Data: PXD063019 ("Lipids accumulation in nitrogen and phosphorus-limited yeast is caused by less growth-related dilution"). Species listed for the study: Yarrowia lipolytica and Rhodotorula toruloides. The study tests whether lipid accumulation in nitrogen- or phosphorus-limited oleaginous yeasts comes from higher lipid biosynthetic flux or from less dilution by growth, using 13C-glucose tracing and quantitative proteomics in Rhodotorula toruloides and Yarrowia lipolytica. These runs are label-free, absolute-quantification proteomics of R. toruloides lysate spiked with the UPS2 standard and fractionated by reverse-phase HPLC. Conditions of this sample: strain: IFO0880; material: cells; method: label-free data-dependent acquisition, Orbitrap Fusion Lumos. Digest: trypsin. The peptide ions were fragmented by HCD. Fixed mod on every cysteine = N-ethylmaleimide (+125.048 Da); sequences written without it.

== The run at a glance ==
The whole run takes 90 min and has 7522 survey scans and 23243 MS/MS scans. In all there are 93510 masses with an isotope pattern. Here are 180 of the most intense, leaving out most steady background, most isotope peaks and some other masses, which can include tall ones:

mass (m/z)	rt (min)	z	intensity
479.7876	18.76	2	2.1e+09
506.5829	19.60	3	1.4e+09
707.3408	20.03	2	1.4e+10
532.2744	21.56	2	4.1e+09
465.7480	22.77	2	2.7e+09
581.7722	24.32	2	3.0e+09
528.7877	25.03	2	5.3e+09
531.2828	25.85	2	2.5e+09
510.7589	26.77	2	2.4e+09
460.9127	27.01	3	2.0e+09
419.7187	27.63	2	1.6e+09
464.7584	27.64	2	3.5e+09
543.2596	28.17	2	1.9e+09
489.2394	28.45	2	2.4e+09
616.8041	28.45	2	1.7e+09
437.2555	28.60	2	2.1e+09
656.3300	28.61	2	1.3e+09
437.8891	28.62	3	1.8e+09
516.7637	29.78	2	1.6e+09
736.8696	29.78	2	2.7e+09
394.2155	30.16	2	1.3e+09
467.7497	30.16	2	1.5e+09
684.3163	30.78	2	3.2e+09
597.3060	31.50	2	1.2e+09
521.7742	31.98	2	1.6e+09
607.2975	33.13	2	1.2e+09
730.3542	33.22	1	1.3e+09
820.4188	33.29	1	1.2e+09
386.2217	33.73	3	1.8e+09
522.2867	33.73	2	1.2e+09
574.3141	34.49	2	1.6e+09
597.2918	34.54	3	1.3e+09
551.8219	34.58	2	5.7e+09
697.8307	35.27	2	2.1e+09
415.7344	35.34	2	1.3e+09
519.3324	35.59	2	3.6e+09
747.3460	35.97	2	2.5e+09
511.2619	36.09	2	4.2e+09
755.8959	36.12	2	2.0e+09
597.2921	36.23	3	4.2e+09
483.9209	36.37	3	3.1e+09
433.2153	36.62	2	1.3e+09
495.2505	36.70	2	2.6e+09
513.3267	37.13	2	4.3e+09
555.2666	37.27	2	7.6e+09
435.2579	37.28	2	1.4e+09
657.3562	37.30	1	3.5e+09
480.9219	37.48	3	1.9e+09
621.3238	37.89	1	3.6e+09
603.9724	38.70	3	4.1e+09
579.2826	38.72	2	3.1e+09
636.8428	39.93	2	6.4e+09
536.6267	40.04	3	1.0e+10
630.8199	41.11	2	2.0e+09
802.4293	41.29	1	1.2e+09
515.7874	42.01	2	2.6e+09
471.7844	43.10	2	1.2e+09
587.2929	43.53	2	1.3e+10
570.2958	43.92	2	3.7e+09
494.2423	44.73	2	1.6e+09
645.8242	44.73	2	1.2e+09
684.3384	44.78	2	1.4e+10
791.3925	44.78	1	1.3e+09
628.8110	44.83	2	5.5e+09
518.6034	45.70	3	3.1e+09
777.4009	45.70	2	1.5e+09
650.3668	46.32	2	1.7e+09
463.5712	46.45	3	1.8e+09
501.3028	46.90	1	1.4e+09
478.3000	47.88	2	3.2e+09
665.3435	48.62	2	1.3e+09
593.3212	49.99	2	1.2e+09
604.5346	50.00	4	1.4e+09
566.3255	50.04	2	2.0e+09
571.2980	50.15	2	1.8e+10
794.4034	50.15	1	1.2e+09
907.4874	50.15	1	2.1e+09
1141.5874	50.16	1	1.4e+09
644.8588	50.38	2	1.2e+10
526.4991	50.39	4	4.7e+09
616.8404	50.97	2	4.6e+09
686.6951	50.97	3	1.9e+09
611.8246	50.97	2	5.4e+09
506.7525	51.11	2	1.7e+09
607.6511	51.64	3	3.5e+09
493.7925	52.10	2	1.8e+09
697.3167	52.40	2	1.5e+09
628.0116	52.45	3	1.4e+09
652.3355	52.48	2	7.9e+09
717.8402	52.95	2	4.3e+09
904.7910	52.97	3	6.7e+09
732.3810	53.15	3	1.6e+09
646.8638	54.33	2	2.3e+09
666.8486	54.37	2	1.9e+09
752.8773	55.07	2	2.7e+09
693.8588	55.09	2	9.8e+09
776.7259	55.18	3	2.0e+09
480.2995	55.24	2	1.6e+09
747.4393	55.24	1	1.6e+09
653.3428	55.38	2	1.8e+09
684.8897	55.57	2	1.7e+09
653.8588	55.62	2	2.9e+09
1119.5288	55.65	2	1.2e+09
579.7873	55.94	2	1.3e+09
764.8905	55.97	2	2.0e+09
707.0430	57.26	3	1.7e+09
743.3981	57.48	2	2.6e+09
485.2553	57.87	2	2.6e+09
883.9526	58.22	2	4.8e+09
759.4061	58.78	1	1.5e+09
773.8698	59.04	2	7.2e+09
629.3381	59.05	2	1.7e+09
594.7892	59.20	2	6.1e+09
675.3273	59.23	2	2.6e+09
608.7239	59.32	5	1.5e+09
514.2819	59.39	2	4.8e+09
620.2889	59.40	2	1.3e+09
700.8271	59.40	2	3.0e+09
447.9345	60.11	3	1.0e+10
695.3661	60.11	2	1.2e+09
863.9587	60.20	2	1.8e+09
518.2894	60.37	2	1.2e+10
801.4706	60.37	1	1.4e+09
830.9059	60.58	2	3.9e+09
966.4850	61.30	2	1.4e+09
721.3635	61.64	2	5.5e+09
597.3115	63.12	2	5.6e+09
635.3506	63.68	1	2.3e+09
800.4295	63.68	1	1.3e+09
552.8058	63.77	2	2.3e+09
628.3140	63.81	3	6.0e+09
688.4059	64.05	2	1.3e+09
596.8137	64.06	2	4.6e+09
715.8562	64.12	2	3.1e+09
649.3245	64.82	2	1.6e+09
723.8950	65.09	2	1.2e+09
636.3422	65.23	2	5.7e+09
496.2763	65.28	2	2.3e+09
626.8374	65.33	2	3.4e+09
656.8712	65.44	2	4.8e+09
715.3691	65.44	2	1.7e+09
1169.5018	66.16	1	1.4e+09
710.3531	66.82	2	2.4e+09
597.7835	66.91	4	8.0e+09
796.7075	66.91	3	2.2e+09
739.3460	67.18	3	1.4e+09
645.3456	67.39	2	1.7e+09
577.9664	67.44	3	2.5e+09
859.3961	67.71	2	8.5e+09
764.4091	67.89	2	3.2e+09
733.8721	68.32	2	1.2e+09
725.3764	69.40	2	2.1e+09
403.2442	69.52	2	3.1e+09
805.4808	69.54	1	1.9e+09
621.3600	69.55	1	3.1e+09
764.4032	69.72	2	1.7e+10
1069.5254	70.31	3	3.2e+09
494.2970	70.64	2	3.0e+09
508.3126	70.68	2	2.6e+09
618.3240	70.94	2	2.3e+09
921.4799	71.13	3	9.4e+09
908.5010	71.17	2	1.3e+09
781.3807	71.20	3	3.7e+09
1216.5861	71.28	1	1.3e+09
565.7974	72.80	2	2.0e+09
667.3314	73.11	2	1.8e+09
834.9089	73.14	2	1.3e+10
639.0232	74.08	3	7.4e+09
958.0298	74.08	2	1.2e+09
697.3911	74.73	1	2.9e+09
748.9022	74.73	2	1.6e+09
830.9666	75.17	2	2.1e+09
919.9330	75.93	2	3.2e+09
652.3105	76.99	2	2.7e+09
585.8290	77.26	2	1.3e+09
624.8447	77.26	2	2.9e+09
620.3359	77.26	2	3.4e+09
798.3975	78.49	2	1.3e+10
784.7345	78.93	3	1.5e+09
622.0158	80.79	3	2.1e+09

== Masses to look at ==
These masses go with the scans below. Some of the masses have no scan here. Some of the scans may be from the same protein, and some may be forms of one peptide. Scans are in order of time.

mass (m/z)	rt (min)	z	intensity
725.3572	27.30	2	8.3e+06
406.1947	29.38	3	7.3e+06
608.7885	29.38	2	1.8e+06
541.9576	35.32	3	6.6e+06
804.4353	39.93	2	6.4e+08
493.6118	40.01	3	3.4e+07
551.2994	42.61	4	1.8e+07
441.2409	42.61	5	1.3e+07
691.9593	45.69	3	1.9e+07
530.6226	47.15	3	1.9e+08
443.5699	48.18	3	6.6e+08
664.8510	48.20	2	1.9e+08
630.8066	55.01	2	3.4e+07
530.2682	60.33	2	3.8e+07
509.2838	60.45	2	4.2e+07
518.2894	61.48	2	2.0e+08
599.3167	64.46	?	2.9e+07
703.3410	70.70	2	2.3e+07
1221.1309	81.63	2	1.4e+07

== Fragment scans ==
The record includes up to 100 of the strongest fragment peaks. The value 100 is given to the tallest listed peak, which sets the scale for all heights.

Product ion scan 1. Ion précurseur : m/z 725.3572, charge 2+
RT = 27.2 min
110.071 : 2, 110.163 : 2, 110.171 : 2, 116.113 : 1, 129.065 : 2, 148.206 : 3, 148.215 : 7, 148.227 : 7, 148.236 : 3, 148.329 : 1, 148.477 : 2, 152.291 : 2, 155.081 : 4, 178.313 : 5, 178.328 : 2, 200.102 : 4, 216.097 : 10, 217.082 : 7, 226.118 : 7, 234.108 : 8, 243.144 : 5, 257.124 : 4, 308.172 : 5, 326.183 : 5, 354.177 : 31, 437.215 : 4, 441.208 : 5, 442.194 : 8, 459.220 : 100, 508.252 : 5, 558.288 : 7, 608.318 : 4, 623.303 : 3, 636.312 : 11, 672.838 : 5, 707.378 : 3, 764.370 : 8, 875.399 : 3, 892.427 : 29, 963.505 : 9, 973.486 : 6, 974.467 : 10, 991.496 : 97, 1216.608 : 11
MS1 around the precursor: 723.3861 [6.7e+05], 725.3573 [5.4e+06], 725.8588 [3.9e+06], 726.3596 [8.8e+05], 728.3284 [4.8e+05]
Candidate sequences: not identified

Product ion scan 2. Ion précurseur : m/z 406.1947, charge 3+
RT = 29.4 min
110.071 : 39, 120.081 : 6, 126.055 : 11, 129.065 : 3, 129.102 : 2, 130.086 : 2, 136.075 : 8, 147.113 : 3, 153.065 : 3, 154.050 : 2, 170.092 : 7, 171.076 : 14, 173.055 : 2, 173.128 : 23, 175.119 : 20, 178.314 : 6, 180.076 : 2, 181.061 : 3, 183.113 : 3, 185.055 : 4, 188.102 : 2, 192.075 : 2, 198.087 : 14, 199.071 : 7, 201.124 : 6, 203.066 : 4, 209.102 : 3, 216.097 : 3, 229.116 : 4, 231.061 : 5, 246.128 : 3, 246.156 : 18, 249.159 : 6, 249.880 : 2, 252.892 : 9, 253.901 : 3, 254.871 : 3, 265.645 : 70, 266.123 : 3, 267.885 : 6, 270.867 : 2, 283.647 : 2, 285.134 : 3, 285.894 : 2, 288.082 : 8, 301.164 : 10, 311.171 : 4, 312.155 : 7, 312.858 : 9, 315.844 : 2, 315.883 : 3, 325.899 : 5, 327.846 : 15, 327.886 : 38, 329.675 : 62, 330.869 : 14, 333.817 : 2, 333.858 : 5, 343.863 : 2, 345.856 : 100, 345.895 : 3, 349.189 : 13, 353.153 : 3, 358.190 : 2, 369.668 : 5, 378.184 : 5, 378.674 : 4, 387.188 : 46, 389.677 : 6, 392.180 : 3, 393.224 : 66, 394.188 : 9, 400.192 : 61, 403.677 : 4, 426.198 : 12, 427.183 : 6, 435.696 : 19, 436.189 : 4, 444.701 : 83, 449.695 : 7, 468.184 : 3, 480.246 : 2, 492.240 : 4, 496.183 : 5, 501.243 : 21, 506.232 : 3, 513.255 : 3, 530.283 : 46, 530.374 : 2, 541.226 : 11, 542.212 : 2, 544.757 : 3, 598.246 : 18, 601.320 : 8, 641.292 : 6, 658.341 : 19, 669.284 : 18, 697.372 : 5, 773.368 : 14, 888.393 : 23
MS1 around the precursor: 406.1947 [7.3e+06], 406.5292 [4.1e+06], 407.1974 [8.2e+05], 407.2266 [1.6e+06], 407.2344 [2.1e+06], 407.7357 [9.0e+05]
Candidate sequences:
#1 QSLDDGAHFAR (prob. 99%)
From: BY PROTMAP: gi|472585442|gb|EMS22996.1| extracelular serine carboxypeptidase [Rhodosporidium toruloides NP11] gi|647399444|emb|CDR44228.1| RHTO0S09e01442g1_1 [Rhodosporidium toruloides] (FGENESH: predicted gene_11.282, A0A0K3CN78)
Fragment annotation: 110.071: H immonium, 120.081: F immonium, 129.065: internal GA, 173.055: internal DG, 173.128: internal SL-CO, 175.119: y1+, 183.113: internal SL-H2O, 188.102: a2+, 198.087: b2-H2O+, 199.071: b2-NH3+, 201.124: internal SL, 203.066: internal DD-CO, 209.102: internal AH, 216.097: b2+, 229.116: internal LD, 231.061: internal DD, 246.156: y2+, 265.645: y4++, 266.123: internal GAH, 285.134: internal HF, 288.082: internal DDG, 301.164: y5++, 311.171: b3-H2O+, 312.155: b3-NH3+, 329.675: y6++, 378.184: y7-H2O++, 378.674: y7-NH3++, 387.188: y7++, 393.224: y3+, 400.192: precursor-H2O+++, 403.677: b8-H2O++, 426.198: b4-H2O+, 427.183: b4-NH3+, 435.696: y8-H2O++, 436.189: y8-NH3++, 444.701: y8++, 492.240: y9-H2O++, 501.243: y9++, 513.255: y4-NH3+, 530.283: y4+, 541.226: b5-H2O+, 542.212: b5-NH3+, 544.757: y10++, 598.246: b6-H2O+, 601.320: y5+, 658.341: y6+, 669.284: b7-H2O+, 773.368: y7+, 888.393: y8+

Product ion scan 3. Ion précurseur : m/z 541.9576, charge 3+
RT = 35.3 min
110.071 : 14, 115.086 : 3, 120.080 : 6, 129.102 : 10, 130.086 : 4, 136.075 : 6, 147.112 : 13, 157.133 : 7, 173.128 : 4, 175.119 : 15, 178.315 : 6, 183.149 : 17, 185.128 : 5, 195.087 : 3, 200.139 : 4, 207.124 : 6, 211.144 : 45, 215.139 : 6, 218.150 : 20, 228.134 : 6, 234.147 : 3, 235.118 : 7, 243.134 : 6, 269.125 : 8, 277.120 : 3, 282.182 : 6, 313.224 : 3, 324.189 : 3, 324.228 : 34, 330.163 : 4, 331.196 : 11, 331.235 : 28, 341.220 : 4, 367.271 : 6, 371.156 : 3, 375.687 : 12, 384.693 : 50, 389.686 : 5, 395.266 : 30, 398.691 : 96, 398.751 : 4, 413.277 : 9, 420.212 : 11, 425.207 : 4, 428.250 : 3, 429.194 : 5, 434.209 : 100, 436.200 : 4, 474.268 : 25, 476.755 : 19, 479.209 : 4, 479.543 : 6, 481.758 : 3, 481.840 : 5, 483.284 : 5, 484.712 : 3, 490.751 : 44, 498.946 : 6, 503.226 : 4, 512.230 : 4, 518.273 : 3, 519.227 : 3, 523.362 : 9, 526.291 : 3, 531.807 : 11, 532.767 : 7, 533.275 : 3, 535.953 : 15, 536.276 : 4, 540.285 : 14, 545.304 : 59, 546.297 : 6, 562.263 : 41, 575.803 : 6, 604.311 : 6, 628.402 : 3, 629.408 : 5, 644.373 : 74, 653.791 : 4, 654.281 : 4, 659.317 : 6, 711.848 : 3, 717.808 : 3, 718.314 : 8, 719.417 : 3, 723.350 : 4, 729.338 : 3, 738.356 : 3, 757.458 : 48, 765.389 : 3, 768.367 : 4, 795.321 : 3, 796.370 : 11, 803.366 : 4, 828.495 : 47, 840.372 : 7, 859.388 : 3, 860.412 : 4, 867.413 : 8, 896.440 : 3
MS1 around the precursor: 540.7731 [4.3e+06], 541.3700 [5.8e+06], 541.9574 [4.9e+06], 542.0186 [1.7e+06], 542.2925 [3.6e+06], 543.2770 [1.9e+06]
Candidate sequences:
#1 ERP[Oxidation]YPHAIVAGIER (prob. 70%)
From: 60S ribosomal protein L27 (Rt10032_c04g2006, A0A511KC98), if the peptide is right
Fragment annotation: 110.071: H immonium, 136.075: Y immonium, 157.133: internal AI-CO, 175.119: y1+, 185.128: internal AI, 207.124: internal PH-CO, 215.139: internal IE-CO, 228.134: internal VAG, 235.118: internal PH, 243.134: internal IE, 269.125: b2-NH3+, 277.120: internal P[Oxidation]Y, 330.163: b5++, 341.220: internal IVAG, 389.686: b6-H2O++, 398.691: b6++, 425.207: b7-H2O++, 434.209: b7++, 474.268: y4+, 483.284: y9++, 490.751: b8++, 498.946: y13+++, 531.807: y10++, 535.953: precursor-H2O+++, 540.285: b9++, 545.304: y5+, 562.263: b4+, 575.803: b10++, 604.311: b11++, 644.373: y6+, 659.317: b5+, 757.458: y7+, 796.370: b6+, 828.495: y8+, 867.413: b7+

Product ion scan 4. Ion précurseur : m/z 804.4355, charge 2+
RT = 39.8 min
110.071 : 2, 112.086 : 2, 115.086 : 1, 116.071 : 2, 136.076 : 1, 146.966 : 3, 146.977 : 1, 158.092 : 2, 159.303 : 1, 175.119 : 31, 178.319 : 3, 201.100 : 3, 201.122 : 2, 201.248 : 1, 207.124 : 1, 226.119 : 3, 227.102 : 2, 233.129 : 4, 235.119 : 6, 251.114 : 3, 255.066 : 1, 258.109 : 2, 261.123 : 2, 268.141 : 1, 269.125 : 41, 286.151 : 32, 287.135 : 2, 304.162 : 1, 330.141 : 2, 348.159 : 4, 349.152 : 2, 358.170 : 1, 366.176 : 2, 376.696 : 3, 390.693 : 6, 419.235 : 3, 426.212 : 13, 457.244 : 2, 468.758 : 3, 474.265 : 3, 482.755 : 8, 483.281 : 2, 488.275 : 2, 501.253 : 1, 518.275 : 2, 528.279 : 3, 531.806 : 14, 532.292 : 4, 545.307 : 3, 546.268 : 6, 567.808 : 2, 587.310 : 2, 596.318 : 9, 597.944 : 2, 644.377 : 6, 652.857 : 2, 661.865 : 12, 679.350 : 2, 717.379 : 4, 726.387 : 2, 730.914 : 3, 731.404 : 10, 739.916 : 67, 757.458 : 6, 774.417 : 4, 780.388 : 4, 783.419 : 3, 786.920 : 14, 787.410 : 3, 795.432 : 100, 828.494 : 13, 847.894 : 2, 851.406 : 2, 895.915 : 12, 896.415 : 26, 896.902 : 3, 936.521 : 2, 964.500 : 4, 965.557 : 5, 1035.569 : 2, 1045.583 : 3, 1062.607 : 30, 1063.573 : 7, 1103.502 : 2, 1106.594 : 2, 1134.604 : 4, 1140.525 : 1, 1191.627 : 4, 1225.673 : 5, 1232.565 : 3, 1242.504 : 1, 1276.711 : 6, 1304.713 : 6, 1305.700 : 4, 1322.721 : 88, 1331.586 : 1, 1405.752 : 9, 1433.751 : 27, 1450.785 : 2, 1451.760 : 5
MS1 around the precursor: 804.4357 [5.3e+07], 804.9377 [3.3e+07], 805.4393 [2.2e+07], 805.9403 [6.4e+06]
Candidate sequences:
#1 ERPYPHAIVAGIER (prob. 99%)
From: 60S ribosomal protein L27 (Rt10032_c04g2006, A0A511KC98)
Fragment annotation: 110.071: H immonium, 112.086: R-NH3 immonium, 136.076: Y immonium, 158.092: y1-NH3+, 175.119: y1+, 207.124: internal PH-CO, 233.129: internal PY-CO, 235.119: internal PH, 261.123: internal PY, 268.141: b2-H2O+, 269.125: b2-NH3+, 286.151: b2+, 287.135: y2-NH3+, 304.162: y2+, 366.176: b3-NH3+, 426.212: b7++, 457.244: y4-NH3+, 474.265: y4+, 482.755: b8++, 483.281: y9++, 518.275: a4+, 528.279: y5-NH3+, 531.806: y10++, 532.292: b9++, 545.307: y5+, 546.268: b4+, 567.808: b10++, 587.310: b11-H2O++, 596.318: b11++, 644.377: y6+, 652.857: b12++, 661.865: y12++, 717.379: b13++, 730.914: y13-H2O++, 731.404: y13-NH3++, 739.916: y13++, 757.458: y7+, 780.388: b6+, 795.432: precursor-H2O++, 828.494: y8+, 851.406: b7+, 964.500: b8+, 965.557: y9+, 1035.569: a9+, 1045.583: y10-NH3+, 1062.607: y10+, 1063.573: b9+, 1134.604: b10+, 1191.627: b11+, 1225.673: y11+, 1276.711: a12+, 1304.713: b12+, 1305.700: y12-NH3+, 1322.721: y12+, 1405.752: a13+, 1433.751: b13+

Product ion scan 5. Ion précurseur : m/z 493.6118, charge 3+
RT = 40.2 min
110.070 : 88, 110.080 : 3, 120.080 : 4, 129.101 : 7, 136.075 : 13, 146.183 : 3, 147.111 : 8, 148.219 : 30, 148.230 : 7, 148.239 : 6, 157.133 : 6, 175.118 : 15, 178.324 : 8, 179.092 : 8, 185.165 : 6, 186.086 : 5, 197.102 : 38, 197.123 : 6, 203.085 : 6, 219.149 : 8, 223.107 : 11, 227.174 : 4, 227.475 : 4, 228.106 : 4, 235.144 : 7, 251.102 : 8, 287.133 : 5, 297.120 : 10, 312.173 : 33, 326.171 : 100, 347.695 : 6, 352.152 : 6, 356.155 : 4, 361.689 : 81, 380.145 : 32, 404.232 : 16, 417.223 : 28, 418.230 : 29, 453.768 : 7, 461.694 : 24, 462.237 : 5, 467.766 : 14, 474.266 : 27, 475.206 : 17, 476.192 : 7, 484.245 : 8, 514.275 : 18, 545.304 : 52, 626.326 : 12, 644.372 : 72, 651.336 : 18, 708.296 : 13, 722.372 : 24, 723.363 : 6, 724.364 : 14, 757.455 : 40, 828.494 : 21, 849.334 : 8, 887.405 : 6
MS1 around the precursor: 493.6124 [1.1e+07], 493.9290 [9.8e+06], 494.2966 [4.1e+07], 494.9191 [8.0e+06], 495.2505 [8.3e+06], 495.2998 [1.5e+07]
Compared with scan 4, this peptide measures about 129.04 Da lighter. Recurring here: scan 4's y1+, y4+, y5+, y6+, y7+ and y8+. Moved by the same mass, divided by the ion's charge: scan 4's b4+ to 417.223 (b3+ here), b6+ to 651.336 (b5+ here), b7+ to 722.372 (b6+ here), b7++ to 361.689 (b6++ here), b8++ to 418.230 (b7++ here).
Candidate sequences:
#1 RPYPHAIVAGIER (prob. 99%)
From: 60S ribosomal protein L27 (Rt10032_c04g2006, A0A511KC98)
Fragment annotation: 110.070: H immonium, 136.075: Y immonium, 175.118: y1+, 287.133: y2-NH3+, 326.171: b5++, 361.689: b6++, 417.223: b3+, 418.230: b7++, 467.766: b8++, 474.266: y4+, 514.275: b4+, 545.304: y5+, 644.372: y6+, 651.336: b5+, 722.372: b6+, 757.455: y7+, 828.494: y8+

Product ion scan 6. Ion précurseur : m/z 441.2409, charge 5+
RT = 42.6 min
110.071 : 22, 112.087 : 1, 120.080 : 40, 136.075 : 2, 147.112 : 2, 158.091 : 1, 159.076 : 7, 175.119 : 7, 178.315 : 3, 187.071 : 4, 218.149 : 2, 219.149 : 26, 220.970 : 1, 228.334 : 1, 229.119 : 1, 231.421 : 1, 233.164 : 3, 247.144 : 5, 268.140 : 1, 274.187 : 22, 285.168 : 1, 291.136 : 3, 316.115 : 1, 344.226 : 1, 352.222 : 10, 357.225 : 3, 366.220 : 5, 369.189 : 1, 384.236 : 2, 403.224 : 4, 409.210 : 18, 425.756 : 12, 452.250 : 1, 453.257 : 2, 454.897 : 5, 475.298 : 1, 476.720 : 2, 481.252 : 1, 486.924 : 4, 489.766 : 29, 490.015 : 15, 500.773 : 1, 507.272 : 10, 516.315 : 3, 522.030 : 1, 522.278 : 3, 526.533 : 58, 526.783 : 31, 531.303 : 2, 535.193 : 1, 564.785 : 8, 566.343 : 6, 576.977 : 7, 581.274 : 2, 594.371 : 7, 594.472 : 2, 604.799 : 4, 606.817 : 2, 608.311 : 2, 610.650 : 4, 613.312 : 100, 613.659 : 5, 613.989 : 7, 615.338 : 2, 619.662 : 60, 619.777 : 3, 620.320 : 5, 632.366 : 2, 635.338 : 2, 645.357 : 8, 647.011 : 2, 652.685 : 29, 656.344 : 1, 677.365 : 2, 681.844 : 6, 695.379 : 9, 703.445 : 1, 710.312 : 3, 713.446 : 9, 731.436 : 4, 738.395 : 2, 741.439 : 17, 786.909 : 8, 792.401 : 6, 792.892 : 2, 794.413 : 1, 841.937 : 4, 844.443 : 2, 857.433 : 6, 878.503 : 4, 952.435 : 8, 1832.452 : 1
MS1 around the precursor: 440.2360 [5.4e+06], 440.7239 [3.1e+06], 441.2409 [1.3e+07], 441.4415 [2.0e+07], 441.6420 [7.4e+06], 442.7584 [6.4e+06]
Candidate sequences:
#1 VFVQRPIHPDRPDELEVR (prob. 99%)
From: histone acetyltransferase (FGENESH: predicted gene_3.577, A0A0K3CCH7)
Fragment annotation: 110.071: H immonium, 112.087: R-NH3 immonium, 120.080: F immonium, 158.091: y1-NH3+, 175.119: y1+, 219.149: a2+, 229.119: internal EV, 247.144: b2+, 274.187: y2+, 285.168: internal QR, 369.189: internal PDR, 384.236: internal VQR, 409.210: y10+++, 454.897: y11+++, 507.272: y8++, 516.315: y4+, 531.303: internal FVQR, 564.785: y9++, 576.977: y14+++, 604.799: y10-NH3++, 613.312: y10++, 619.662: y15+++, 645.357: y5+, 652.685: y16+++, 681.844: y11++, 710.312: internal PDRPDE, 786.909: y13++, 857.433: y7+

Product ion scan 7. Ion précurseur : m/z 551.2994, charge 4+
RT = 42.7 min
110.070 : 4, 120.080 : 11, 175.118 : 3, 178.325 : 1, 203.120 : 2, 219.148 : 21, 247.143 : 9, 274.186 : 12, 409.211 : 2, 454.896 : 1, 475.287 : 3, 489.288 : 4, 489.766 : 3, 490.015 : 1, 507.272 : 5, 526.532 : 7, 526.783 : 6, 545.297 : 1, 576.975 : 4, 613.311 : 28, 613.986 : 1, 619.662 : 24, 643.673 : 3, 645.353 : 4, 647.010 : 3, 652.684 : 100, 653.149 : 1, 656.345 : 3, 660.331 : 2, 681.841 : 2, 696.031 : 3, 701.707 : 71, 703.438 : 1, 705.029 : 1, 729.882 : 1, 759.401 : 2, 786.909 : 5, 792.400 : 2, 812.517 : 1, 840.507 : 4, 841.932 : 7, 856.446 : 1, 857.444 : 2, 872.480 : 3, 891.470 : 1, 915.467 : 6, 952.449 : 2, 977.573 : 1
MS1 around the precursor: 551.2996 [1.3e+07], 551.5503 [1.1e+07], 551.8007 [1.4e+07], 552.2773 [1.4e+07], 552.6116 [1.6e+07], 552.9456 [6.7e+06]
Same neutral mass as scan 6, in a different charge state and at about the same time. Shared peaks include that scan's y10++, y10+++, y11++, y11+++, y13++, y14+++, y15+++ and y16+++.
Candidate sequences:
#1 VFVQRPIHPDRPDELEVR (prob. 99%)
From: histone acetyltransferase (FGENESH: predicted gene_3.577, A0A0K3CCH7)
Fragment annotation: 110.070: H immonium, 120.080: F immonium, 175.118: y1+, 219.148: a2+, 247.143: b2+, 274.186: y2+, 409.211: y10+++, 454.896: y11+++, 489.288: b8++, 489.766: y16++++, 490.015: y16++++ isotope, 507.272: y8++, 526.532: y17++++, 526.783: y17++++ isotope, 576.975: y14+++, 613.311: y10++, 619.662: y15+++, 643.673: b16+++, 645.353: y5+, 652.684: y16+++, 681.841: y11++, 701.707: y17+++, 786.909: y13++, 812.517: a7+, 840.507: b7+, 856.446: y14-NH3++, 857.444: y7+, 891.470: b15-H2O++, 977.573: b8+

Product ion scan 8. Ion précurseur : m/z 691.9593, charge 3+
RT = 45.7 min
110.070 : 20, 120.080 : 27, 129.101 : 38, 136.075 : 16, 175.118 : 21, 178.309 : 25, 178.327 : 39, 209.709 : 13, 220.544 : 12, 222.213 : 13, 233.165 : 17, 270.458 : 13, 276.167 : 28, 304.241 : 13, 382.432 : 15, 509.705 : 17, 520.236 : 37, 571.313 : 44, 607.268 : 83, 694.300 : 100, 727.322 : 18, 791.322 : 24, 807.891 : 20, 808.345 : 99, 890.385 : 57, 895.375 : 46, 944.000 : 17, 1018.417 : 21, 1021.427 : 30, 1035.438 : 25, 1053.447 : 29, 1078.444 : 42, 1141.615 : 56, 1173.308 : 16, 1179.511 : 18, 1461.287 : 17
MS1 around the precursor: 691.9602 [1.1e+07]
Candidate sequences:
#1 IFHTCYMGTSNSSDETR (prob. 99%)
From: Glutamine-dependent NAD(+) synthetase (AAT19DRAFT_9283, A0A2T0AJL8)
Fragment annotation: 110.070: H immonium, 120.080: F immonium, 136.075: Y immonium, 175.118: y1+, 233.165: a2+, 276.167: y2+, 520.236: y4+, 607.268: y5+, 694.300: y6+, 727.322: b5+, 791.322: y7-NH3+, 808.345: y7+, 890.385: b6+, 895.375: y8+, 1021.427: b7+, 1035.438: y10-H2O+, 1053.447: y10+, 1078.444: b8+

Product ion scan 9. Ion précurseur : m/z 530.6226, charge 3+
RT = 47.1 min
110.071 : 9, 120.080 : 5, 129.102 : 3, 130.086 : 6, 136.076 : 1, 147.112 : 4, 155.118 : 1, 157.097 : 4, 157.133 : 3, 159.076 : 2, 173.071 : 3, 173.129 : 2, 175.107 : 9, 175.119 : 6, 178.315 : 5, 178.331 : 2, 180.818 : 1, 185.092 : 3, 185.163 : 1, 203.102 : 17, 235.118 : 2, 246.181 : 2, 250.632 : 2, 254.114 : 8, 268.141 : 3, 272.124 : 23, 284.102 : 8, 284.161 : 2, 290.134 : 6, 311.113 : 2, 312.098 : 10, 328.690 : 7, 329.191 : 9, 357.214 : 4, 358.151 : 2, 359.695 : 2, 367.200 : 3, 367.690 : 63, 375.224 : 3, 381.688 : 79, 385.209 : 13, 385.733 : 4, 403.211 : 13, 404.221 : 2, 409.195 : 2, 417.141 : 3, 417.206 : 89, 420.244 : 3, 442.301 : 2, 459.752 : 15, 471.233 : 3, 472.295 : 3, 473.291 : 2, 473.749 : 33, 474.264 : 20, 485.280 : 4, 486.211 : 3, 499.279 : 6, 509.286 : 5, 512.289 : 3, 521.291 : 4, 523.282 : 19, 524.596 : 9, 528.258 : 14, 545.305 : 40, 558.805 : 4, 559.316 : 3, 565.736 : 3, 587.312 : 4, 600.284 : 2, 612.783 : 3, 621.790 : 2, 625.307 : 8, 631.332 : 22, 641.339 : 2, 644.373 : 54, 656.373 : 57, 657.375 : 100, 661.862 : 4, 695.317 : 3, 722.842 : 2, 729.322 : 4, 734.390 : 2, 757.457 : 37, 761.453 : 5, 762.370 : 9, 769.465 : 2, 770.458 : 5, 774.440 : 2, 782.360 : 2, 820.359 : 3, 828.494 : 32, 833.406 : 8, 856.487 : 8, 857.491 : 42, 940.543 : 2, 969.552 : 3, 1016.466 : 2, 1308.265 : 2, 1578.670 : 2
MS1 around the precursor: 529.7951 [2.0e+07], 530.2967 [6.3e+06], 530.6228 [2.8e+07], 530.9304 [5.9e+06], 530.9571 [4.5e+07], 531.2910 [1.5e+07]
Candidate sequences: not identified

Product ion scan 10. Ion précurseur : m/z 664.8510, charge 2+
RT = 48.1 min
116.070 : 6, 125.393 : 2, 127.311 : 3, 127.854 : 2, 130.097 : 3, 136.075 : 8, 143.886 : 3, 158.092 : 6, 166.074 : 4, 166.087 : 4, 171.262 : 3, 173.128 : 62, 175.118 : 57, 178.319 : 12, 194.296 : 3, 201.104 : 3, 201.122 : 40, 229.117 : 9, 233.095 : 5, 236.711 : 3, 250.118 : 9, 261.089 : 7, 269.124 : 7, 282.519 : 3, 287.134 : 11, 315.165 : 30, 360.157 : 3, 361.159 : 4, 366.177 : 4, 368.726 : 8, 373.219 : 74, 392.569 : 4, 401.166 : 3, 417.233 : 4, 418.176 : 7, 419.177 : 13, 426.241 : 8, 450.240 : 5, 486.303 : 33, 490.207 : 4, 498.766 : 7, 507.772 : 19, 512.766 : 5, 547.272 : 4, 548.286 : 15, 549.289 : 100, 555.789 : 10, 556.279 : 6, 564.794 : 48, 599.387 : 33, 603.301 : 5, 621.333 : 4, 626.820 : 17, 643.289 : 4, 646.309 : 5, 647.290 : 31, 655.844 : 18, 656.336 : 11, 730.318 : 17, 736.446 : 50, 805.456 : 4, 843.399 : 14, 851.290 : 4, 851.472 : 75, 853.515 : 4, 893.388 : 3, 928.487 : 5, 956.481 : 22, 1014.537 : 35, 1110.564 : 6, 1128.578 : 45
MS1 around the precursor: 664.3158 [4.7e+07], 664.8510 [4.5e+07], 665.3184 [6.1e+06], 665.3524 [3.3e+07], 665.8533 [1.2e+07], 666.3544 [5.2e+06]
Candidate sequences:
#1 SINYN[Deamidated]HLLPTR (prob. 99%)
From: 60S ribosomal protein L27 (Rt10032_c04g2006, A0A511KC98)
Fragment annotation: 136.075: Y immonium, 158.092: y1-NH3+, 173.128: a2+, 175.118: y1+, 201.122: b2+, 315.165: b3+, 366.177: internal N[Deamidated]HL, 368.726: y6++, 373.219: y3+, 417.233: y7-H2O++, 426.241: y7++, 486.303: y4+, 498.766: y8-H2O++, 507.772: y8++, 555.789: y9-H2O++, 556.279: y9-NH3++, 564.794: y9++, 599.387: y5+, 621.333: y10++, 655.844: precursor-H2O++, 656.336: precursor-NH3++, 730.318: b6+, 736.446: y6+, 843.399: b7+, 851.472: y7+, 928.487: a8+, 956.481: b8+, 1014.537: y8+, 1110.564: y9-H2O+, 1128.578: y9+

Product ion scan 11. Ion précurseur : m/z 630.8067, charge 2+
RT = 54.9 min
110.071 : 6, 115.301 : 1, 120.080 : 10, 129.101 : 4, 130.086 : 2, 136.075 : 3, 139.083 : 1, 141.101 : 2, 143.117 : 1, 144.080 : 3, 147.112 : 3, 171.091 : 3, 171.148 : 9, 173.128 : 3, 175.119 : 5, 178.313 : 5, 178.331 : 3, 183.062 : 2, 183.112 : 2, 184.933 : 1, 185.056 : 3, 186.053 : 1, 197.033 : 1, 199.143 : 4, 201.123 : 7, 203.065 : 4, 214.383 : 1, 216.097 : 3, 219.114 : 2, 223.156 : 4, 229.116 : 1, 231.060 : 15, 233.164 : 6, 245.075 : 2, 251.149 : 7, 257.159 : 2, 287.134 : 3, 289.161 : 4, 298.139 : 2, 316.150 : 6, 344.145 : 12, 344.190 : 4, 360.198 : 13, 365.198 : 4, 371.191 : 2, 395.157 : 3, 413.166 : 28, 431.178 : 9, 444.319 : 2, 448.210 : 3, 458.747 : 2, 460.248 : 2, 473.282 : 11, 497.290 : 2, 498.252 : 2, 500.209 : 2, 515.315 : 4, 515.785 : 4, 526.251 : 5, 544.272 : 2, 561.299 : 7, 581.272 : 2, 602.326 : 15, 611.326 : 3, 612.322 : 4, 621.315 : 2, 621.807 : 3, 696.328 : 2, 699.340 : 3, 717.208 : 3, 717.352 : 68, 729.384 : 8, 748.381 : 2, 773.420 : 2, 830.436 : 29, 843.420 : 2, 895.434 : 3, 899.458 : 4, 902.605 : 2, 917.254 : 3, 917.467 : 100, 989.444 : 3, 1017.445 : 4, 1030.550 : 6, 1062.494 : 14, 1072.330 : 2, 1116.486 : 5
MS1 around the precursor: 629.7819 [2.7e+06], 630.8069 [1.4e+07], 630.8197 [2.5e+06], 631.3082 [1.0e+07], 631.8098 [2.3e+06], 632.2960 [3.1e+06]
Candidate sequences:
#1 DDISIDEIANR (prob. 99%)
From: histone acetyltransferase (FGENESH: predicted gene_3.577, A0A0K3CCH7)
Fragment annotation: 173.128: internal IS-CO, 175.119: y1+, 183.112: internal IS-H2O, 201.123: internal IS, 203.065: a2+, 229.116: internal DI, 231.060: b2+, 245.075: internal DE, 289.161: y2+, 316.150: a3+, 344.145: b3+, 360.198: y3+, 413.166: b4-H2O+, 431.178: b4+, 473.282: y4+, 526.251: b5-H2O+, 602.326: y5+, 699.340: y6-H2O+, 717.352: y6+, 830.436: y7+, 899.458: y8-H2O+, 917.467: y8+, 1030.550: y9+

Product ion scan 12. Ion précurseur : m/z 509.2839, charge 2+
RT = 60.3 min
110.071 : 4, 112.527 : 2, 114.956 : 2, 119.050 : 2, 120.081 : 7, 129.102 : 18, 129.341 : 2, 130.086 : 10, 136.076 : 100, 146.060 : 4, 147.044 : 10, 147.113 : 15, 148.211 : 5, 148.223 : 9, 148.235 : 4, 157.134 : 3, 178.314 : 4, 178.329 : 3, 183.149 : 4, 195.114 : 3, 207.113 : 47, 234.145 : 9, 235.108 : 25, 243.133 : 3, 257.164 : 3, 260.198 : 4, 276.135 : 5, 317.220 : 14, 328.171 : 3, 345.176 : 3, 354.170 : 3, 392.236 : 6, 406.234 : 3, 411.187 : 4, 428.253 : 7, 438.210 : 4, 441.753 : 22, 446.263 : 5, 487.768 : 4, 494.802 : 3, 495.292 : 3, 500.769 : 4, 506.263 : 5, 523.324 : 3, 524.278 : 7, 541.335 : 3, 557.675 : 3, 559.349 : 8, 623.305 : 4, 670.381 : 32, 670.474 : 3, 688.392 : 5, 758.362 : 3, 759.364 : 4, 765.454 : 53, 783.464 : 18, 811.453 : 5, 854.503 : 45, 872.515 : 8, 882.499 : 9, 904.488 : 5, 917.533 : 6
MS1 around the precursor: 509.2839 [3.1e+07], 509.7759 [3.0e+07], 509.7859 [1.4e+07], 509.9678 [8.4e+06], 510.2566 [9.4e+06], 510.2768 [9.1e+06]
Candidate sequences:
#1 YALE[Dehydrated]LEGLK (prob. 80%)
From: 60S ribosomal protein L27 (Rt10032_c04g2006, A0A511KC98), if the peptide is right
Fragment annotation: 129.102: y1-H2O+, 130.086: y1-NH3+, 136.076: Y immonium, 147.113: y1+, 207.113: a2+, 235.108: b2+, 243.133: internal LE, 260.198: y2+, 317.220: y3+, 354.170: internal E[Dehydrated]LE, 392.236: y7++, 411.187: internal E[Dehydrated]LEG, 428.253: y4-H2O+, 446.263: y4+, 500.769: precursor-NH3++, 541.335: y5-H2O+, 559.349: y5+, 670.381: y6+, 765.454: y7-H2O+, 783.464: y7+, 854.503: y8+

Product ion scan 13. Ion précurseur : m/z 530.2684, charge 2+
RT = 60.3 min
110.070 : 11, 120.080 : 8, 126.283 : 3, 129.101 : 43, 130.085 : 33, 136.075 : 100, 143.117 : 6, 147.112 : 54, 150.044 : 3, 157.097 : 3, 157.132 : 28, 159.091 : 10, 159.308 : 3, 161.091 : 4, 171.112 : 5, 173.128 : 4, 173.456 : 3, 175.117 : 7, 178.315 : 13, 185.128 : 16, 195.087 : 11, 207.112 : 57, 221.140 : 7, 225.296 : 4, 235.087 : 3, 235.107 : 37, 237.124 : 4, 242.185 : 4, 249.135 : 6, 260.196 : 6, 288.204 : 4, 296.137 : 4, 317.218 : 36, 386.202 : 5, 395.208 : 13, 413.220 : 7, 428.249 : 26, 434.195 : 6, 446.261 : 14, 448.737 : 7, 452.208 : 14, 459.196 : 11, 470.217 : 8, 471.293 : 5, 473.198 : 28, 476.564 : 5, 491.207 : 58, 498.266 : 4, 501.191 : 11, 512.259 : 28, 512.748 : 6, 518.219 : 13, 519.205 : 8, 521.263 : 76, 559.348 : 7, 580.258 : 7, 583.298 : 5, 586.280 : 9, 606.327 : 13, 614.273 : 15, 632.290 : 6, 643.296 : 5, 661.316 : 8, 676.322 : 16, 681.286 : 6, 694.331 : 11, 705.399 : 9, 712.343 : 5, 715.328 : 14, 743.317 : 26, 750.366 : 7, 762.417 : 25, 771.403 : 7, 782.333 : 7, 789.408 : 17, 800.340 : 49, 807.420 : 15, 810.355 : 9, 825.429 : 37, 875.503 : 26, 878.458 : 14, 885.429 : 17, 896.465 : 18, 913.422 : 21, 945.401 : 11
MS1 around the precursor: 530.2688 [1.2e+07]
Candidate sequences:
#1 YALELEGLK + an aluminium ion in place of three protons (+23.958 Da) (site open) (prob. 90%)
From: 60S ribosomal protein L27 (Rt10032_c04g2006, A0A511KC98)
Fragment annotation: 129.101: y1-H2O+, 130.085: y1-NH3+, 136.075: Y immonium, 143.117: internal GL-CO, 147.112: y1+, 157.132: internal AL-CO, 171.112: internal GL, 185.128: internal AL, 207.112: a2+, 235.107: b2+, 242.185: y2-H2O+, 260.196: y2+, 317.218: y3+, 413.220: y7++, 428.249: y4-H2O+, 446.261: y4+, 448.737: y8++, 473.198: a4+, 501.191: b4+, 521.263: precursor-H2O++, 559.348: y5+, 586.280: a5+, 614.273: b5+, 694.331: y6-H2O+, 712.343: y6+, 743.317: b6+, 782.333: b7-H2O+, 800.340: b7+, 807.420: y7-H2O+, 825.429: y7+, 878.458: y8-H2O+, 885.429: a8+, 896.465: y8+, 913.422: b8+

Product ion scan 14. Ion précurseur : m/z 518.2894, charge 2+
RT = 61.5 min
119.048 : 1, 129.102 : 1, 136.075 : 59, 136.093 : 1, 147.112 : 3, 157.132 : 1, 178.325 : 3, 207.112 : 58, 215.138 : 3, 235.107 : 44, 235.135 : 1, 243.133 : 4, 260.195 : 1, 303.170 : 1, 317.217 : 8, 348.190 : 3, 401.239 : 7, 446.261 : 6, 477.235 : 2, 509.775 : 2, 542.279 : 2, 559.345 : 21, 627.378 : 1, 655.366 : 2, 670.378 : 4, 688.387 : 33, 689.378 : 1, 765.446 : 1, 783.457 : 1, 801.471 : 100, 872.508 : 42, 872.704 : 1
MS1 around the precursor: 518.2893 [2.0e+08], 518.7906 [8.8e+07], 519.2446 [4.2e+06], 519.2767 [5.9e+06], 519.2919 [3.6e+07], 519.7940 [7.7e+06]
Compared with scan 13, the neutral mass is about 23.96 Da lighter. Recurring here: scan 13's b2+, y1+, y2+, y3+, y4+ and y5+. Shifted by that mass, divided by the ion's charge: that scan's b4+ to 477.235, y6+ to 688.387, y7+ to 801.471, y7++ to 401.239, y8+ to 872.508.
Candidate sequences:
#1 YALELEGLK (prob. 99%)
From: 60S ribosomal protein L27 (Rt10032_c04g2006, A0A511KC98)
Fragment annotation: 129.102: y1-H2O+, 136.075: Y immonium, 147.112: y1+, 207.112: a2+, 215.138: internal LE-CO, 235.107: b2+, 243.133: internal LE, 260.195: y2+, 317.217: y3+, 348.190: b3+, 401.239: y7++, 446.261: y4+, 477.235: b4+, 509.775: precursor-NH3++, 559.345: y5+, 670.378: y6-H2O+, 688.387: y6+, 783.457: y7-H2O+, 801.471: y7+, 872.508: y8+

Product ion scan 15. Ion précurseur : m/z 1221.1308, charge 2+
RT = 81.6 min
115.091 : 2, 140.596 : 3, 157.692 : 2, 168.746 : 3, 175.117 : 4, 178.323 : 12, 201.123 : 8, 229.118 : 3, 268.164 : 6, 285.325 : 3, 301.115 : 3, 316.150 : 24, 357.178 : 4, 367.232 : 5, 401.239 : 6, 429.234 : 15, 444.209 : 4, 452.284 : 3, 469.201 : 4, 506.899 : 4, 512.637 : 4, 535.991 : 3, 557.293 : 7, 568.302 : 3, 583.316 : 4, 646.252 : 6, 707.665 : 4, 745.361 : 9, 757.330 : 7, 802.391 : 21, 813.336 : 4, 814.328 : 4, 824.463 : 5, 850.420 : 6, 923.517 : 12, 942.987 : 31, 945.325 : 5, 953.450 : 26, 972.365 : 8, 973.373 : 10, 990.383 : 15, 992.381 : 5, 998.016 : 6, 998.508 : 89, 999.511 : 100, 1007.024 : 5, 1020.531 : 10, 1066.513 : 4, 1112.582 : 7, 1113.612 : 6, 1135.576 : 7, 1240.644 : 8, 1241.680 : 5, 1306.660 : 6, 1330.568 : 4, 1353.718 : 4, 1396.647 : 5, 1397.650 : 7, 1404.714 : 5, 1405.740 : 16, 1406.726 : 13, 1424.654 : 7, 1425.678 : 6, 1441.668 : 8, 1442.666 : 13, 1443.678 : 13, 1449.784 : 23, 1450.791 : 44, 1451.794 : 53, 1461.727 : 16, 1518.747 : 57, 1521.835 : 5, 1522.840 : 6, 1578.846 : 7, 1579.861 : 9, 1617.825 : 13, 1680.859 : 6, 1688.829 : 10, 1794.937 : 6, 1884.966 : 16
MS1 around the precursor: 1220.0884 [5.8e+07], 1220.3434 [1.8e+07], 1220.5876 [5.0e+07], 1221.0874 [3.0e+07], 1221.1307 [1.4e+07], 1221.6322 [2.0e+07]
Candidate sequences:
#1 SLDIQPVAVGPTQDGLFNDEVVK (prob. 99%)
From: LPPG:FO 2-phospho-L-lactate transferase CofD/UPF0052 (AAT19DRAFT_14671, A0A2T0A8G9)
Fragment annotation: 201.123: b2+, 268.164: internal PVA, 301.115: internal QDG, 316.150: b3+, 357.178: internal DIQ, 367.232: internal PVAV, 401.239: a4+, 429.234: b4+, 557.293: b5+, 824.463: b8+, 850.420: y7+, 923.517: b9+, 942.987: y18++, 998.016: y19-H2O++, 998.508: y19-NH3++, 1007.024: y19++, 1020.531: y9+, 1112.582: y21-NH3++, 1135.576: y10+, 1404.714: b14-NH3+, 1461.727: y13+, 1518.747: y14+, 1617.825: y15+, 1688.829: y16+, 1884.966: y18+

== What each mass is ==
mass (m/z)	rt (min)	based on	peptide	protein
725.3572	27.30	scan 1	not assigned	-
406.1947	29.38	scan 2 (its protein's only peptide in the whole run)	QSLDDGAHFAR	BY PROTMAP: gi|472585442|gb|EMS22996.1| extracelular serine carboxypeptidase [Rhodosporidium toruloides NP11] gi|647399444|emb|CDR44228.1| RHTO0S09e01442g1_1 [Rhodosporidium toruloides] (A0A0K3CN78) (rests on one peptide)
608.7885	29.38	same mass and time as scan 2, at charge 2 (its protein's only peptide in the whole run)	QSLDDGAHFAR	BY PROTMAP: gi|472585442|gb|EMS22996.1| extracelular serine carboxypeptidase [Rhodosporidium toruloides NP11] gi|647399444|emb|CDR44228.1| RHTO0S09e01442g1_1 [Rhodosporidium toruloides] (A0A0K3CN78) (rests on one peptide)
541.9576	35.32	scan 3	ERP[Oxidation]YPHAIVAGIER (uncertain)	60S ribosomal protein L27 (A0A511KC98), if the peptide is right
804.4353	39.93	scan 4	ERPYPHAIVAGIER	60S ribosomal protein L27 (A0A511KC98)
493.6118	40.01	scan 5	RPYPHAIVAGIER	60S ribosomal protein L27 (A0A511KC98)
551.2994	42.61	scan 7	VFVQRPIHPDRPDELEVR	histone acetyltransferase (A0A0K3CCH7)
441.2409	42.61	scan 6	VFVQRPIHPDRPDELEVR	histone acetyltransferase (A0A0K3CCH7)
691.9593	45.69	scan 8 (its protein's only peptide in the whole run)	IFHTCYMGTSNSSDETR	Glutamine-dependent NAD(+) synthetase (A0A2T0AJL8) (rests on one peptide)
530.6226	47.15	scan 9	not assigned	-
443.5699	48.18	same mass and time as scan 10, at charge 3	SINYN[Deamidated]HLLPTR	60S ribosomal protein L27 (A0A511KC98)
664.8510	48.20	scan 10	SINYN[Deamidated]HLLPTR	60S ribosomal protein L27 (A0A511KC98)
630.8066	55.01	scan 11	DDISIDEIANR	histone acetyltransferase (A0A0K3CCH7)
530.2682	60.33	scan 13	YALELEGLK and an aluminium ion in place of three protons (+23.958 Da), position not fixed by the fragments	60S ribosomal protein L27 (A0A511KC98)
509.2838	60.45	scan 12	YALE[Dehydrated]LEGLK (uncertain)	60S ribosomal protein L27 (A0A511KC98), if the peptide is right
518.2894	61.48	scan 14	YALELEGLK	60S ribosomal protein L27 (A0A511KC98)
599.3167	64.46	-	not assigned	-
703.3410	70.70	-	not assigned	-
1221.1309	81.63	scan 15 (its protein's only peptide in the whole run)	SLDIQPVAVGPTQDGLFNDEVVK	LPPG:FO 2-phospho-L-lactate transferase CofD/UPF0052 (A0A2T0A8G9) (rests on one peptide)

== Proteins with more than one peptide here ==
- Scans 4, 5, 10, 13 and 14: 4 peptides of 60S ribosomal protein L27 (Rt10032_c04g2006, A0A511KC98). These scans cover residues 35-48 and 74-93 of its 136 residues. Scans 3 and 12 may belong here too.
- Scans 6, 7 and 11: 2 peptides of histone acetyltransferase (FGENESH: predicted gene_3.577, A0A0K3CCH7). These scans cover residues 35-52 and 491-501 of its 570 residues.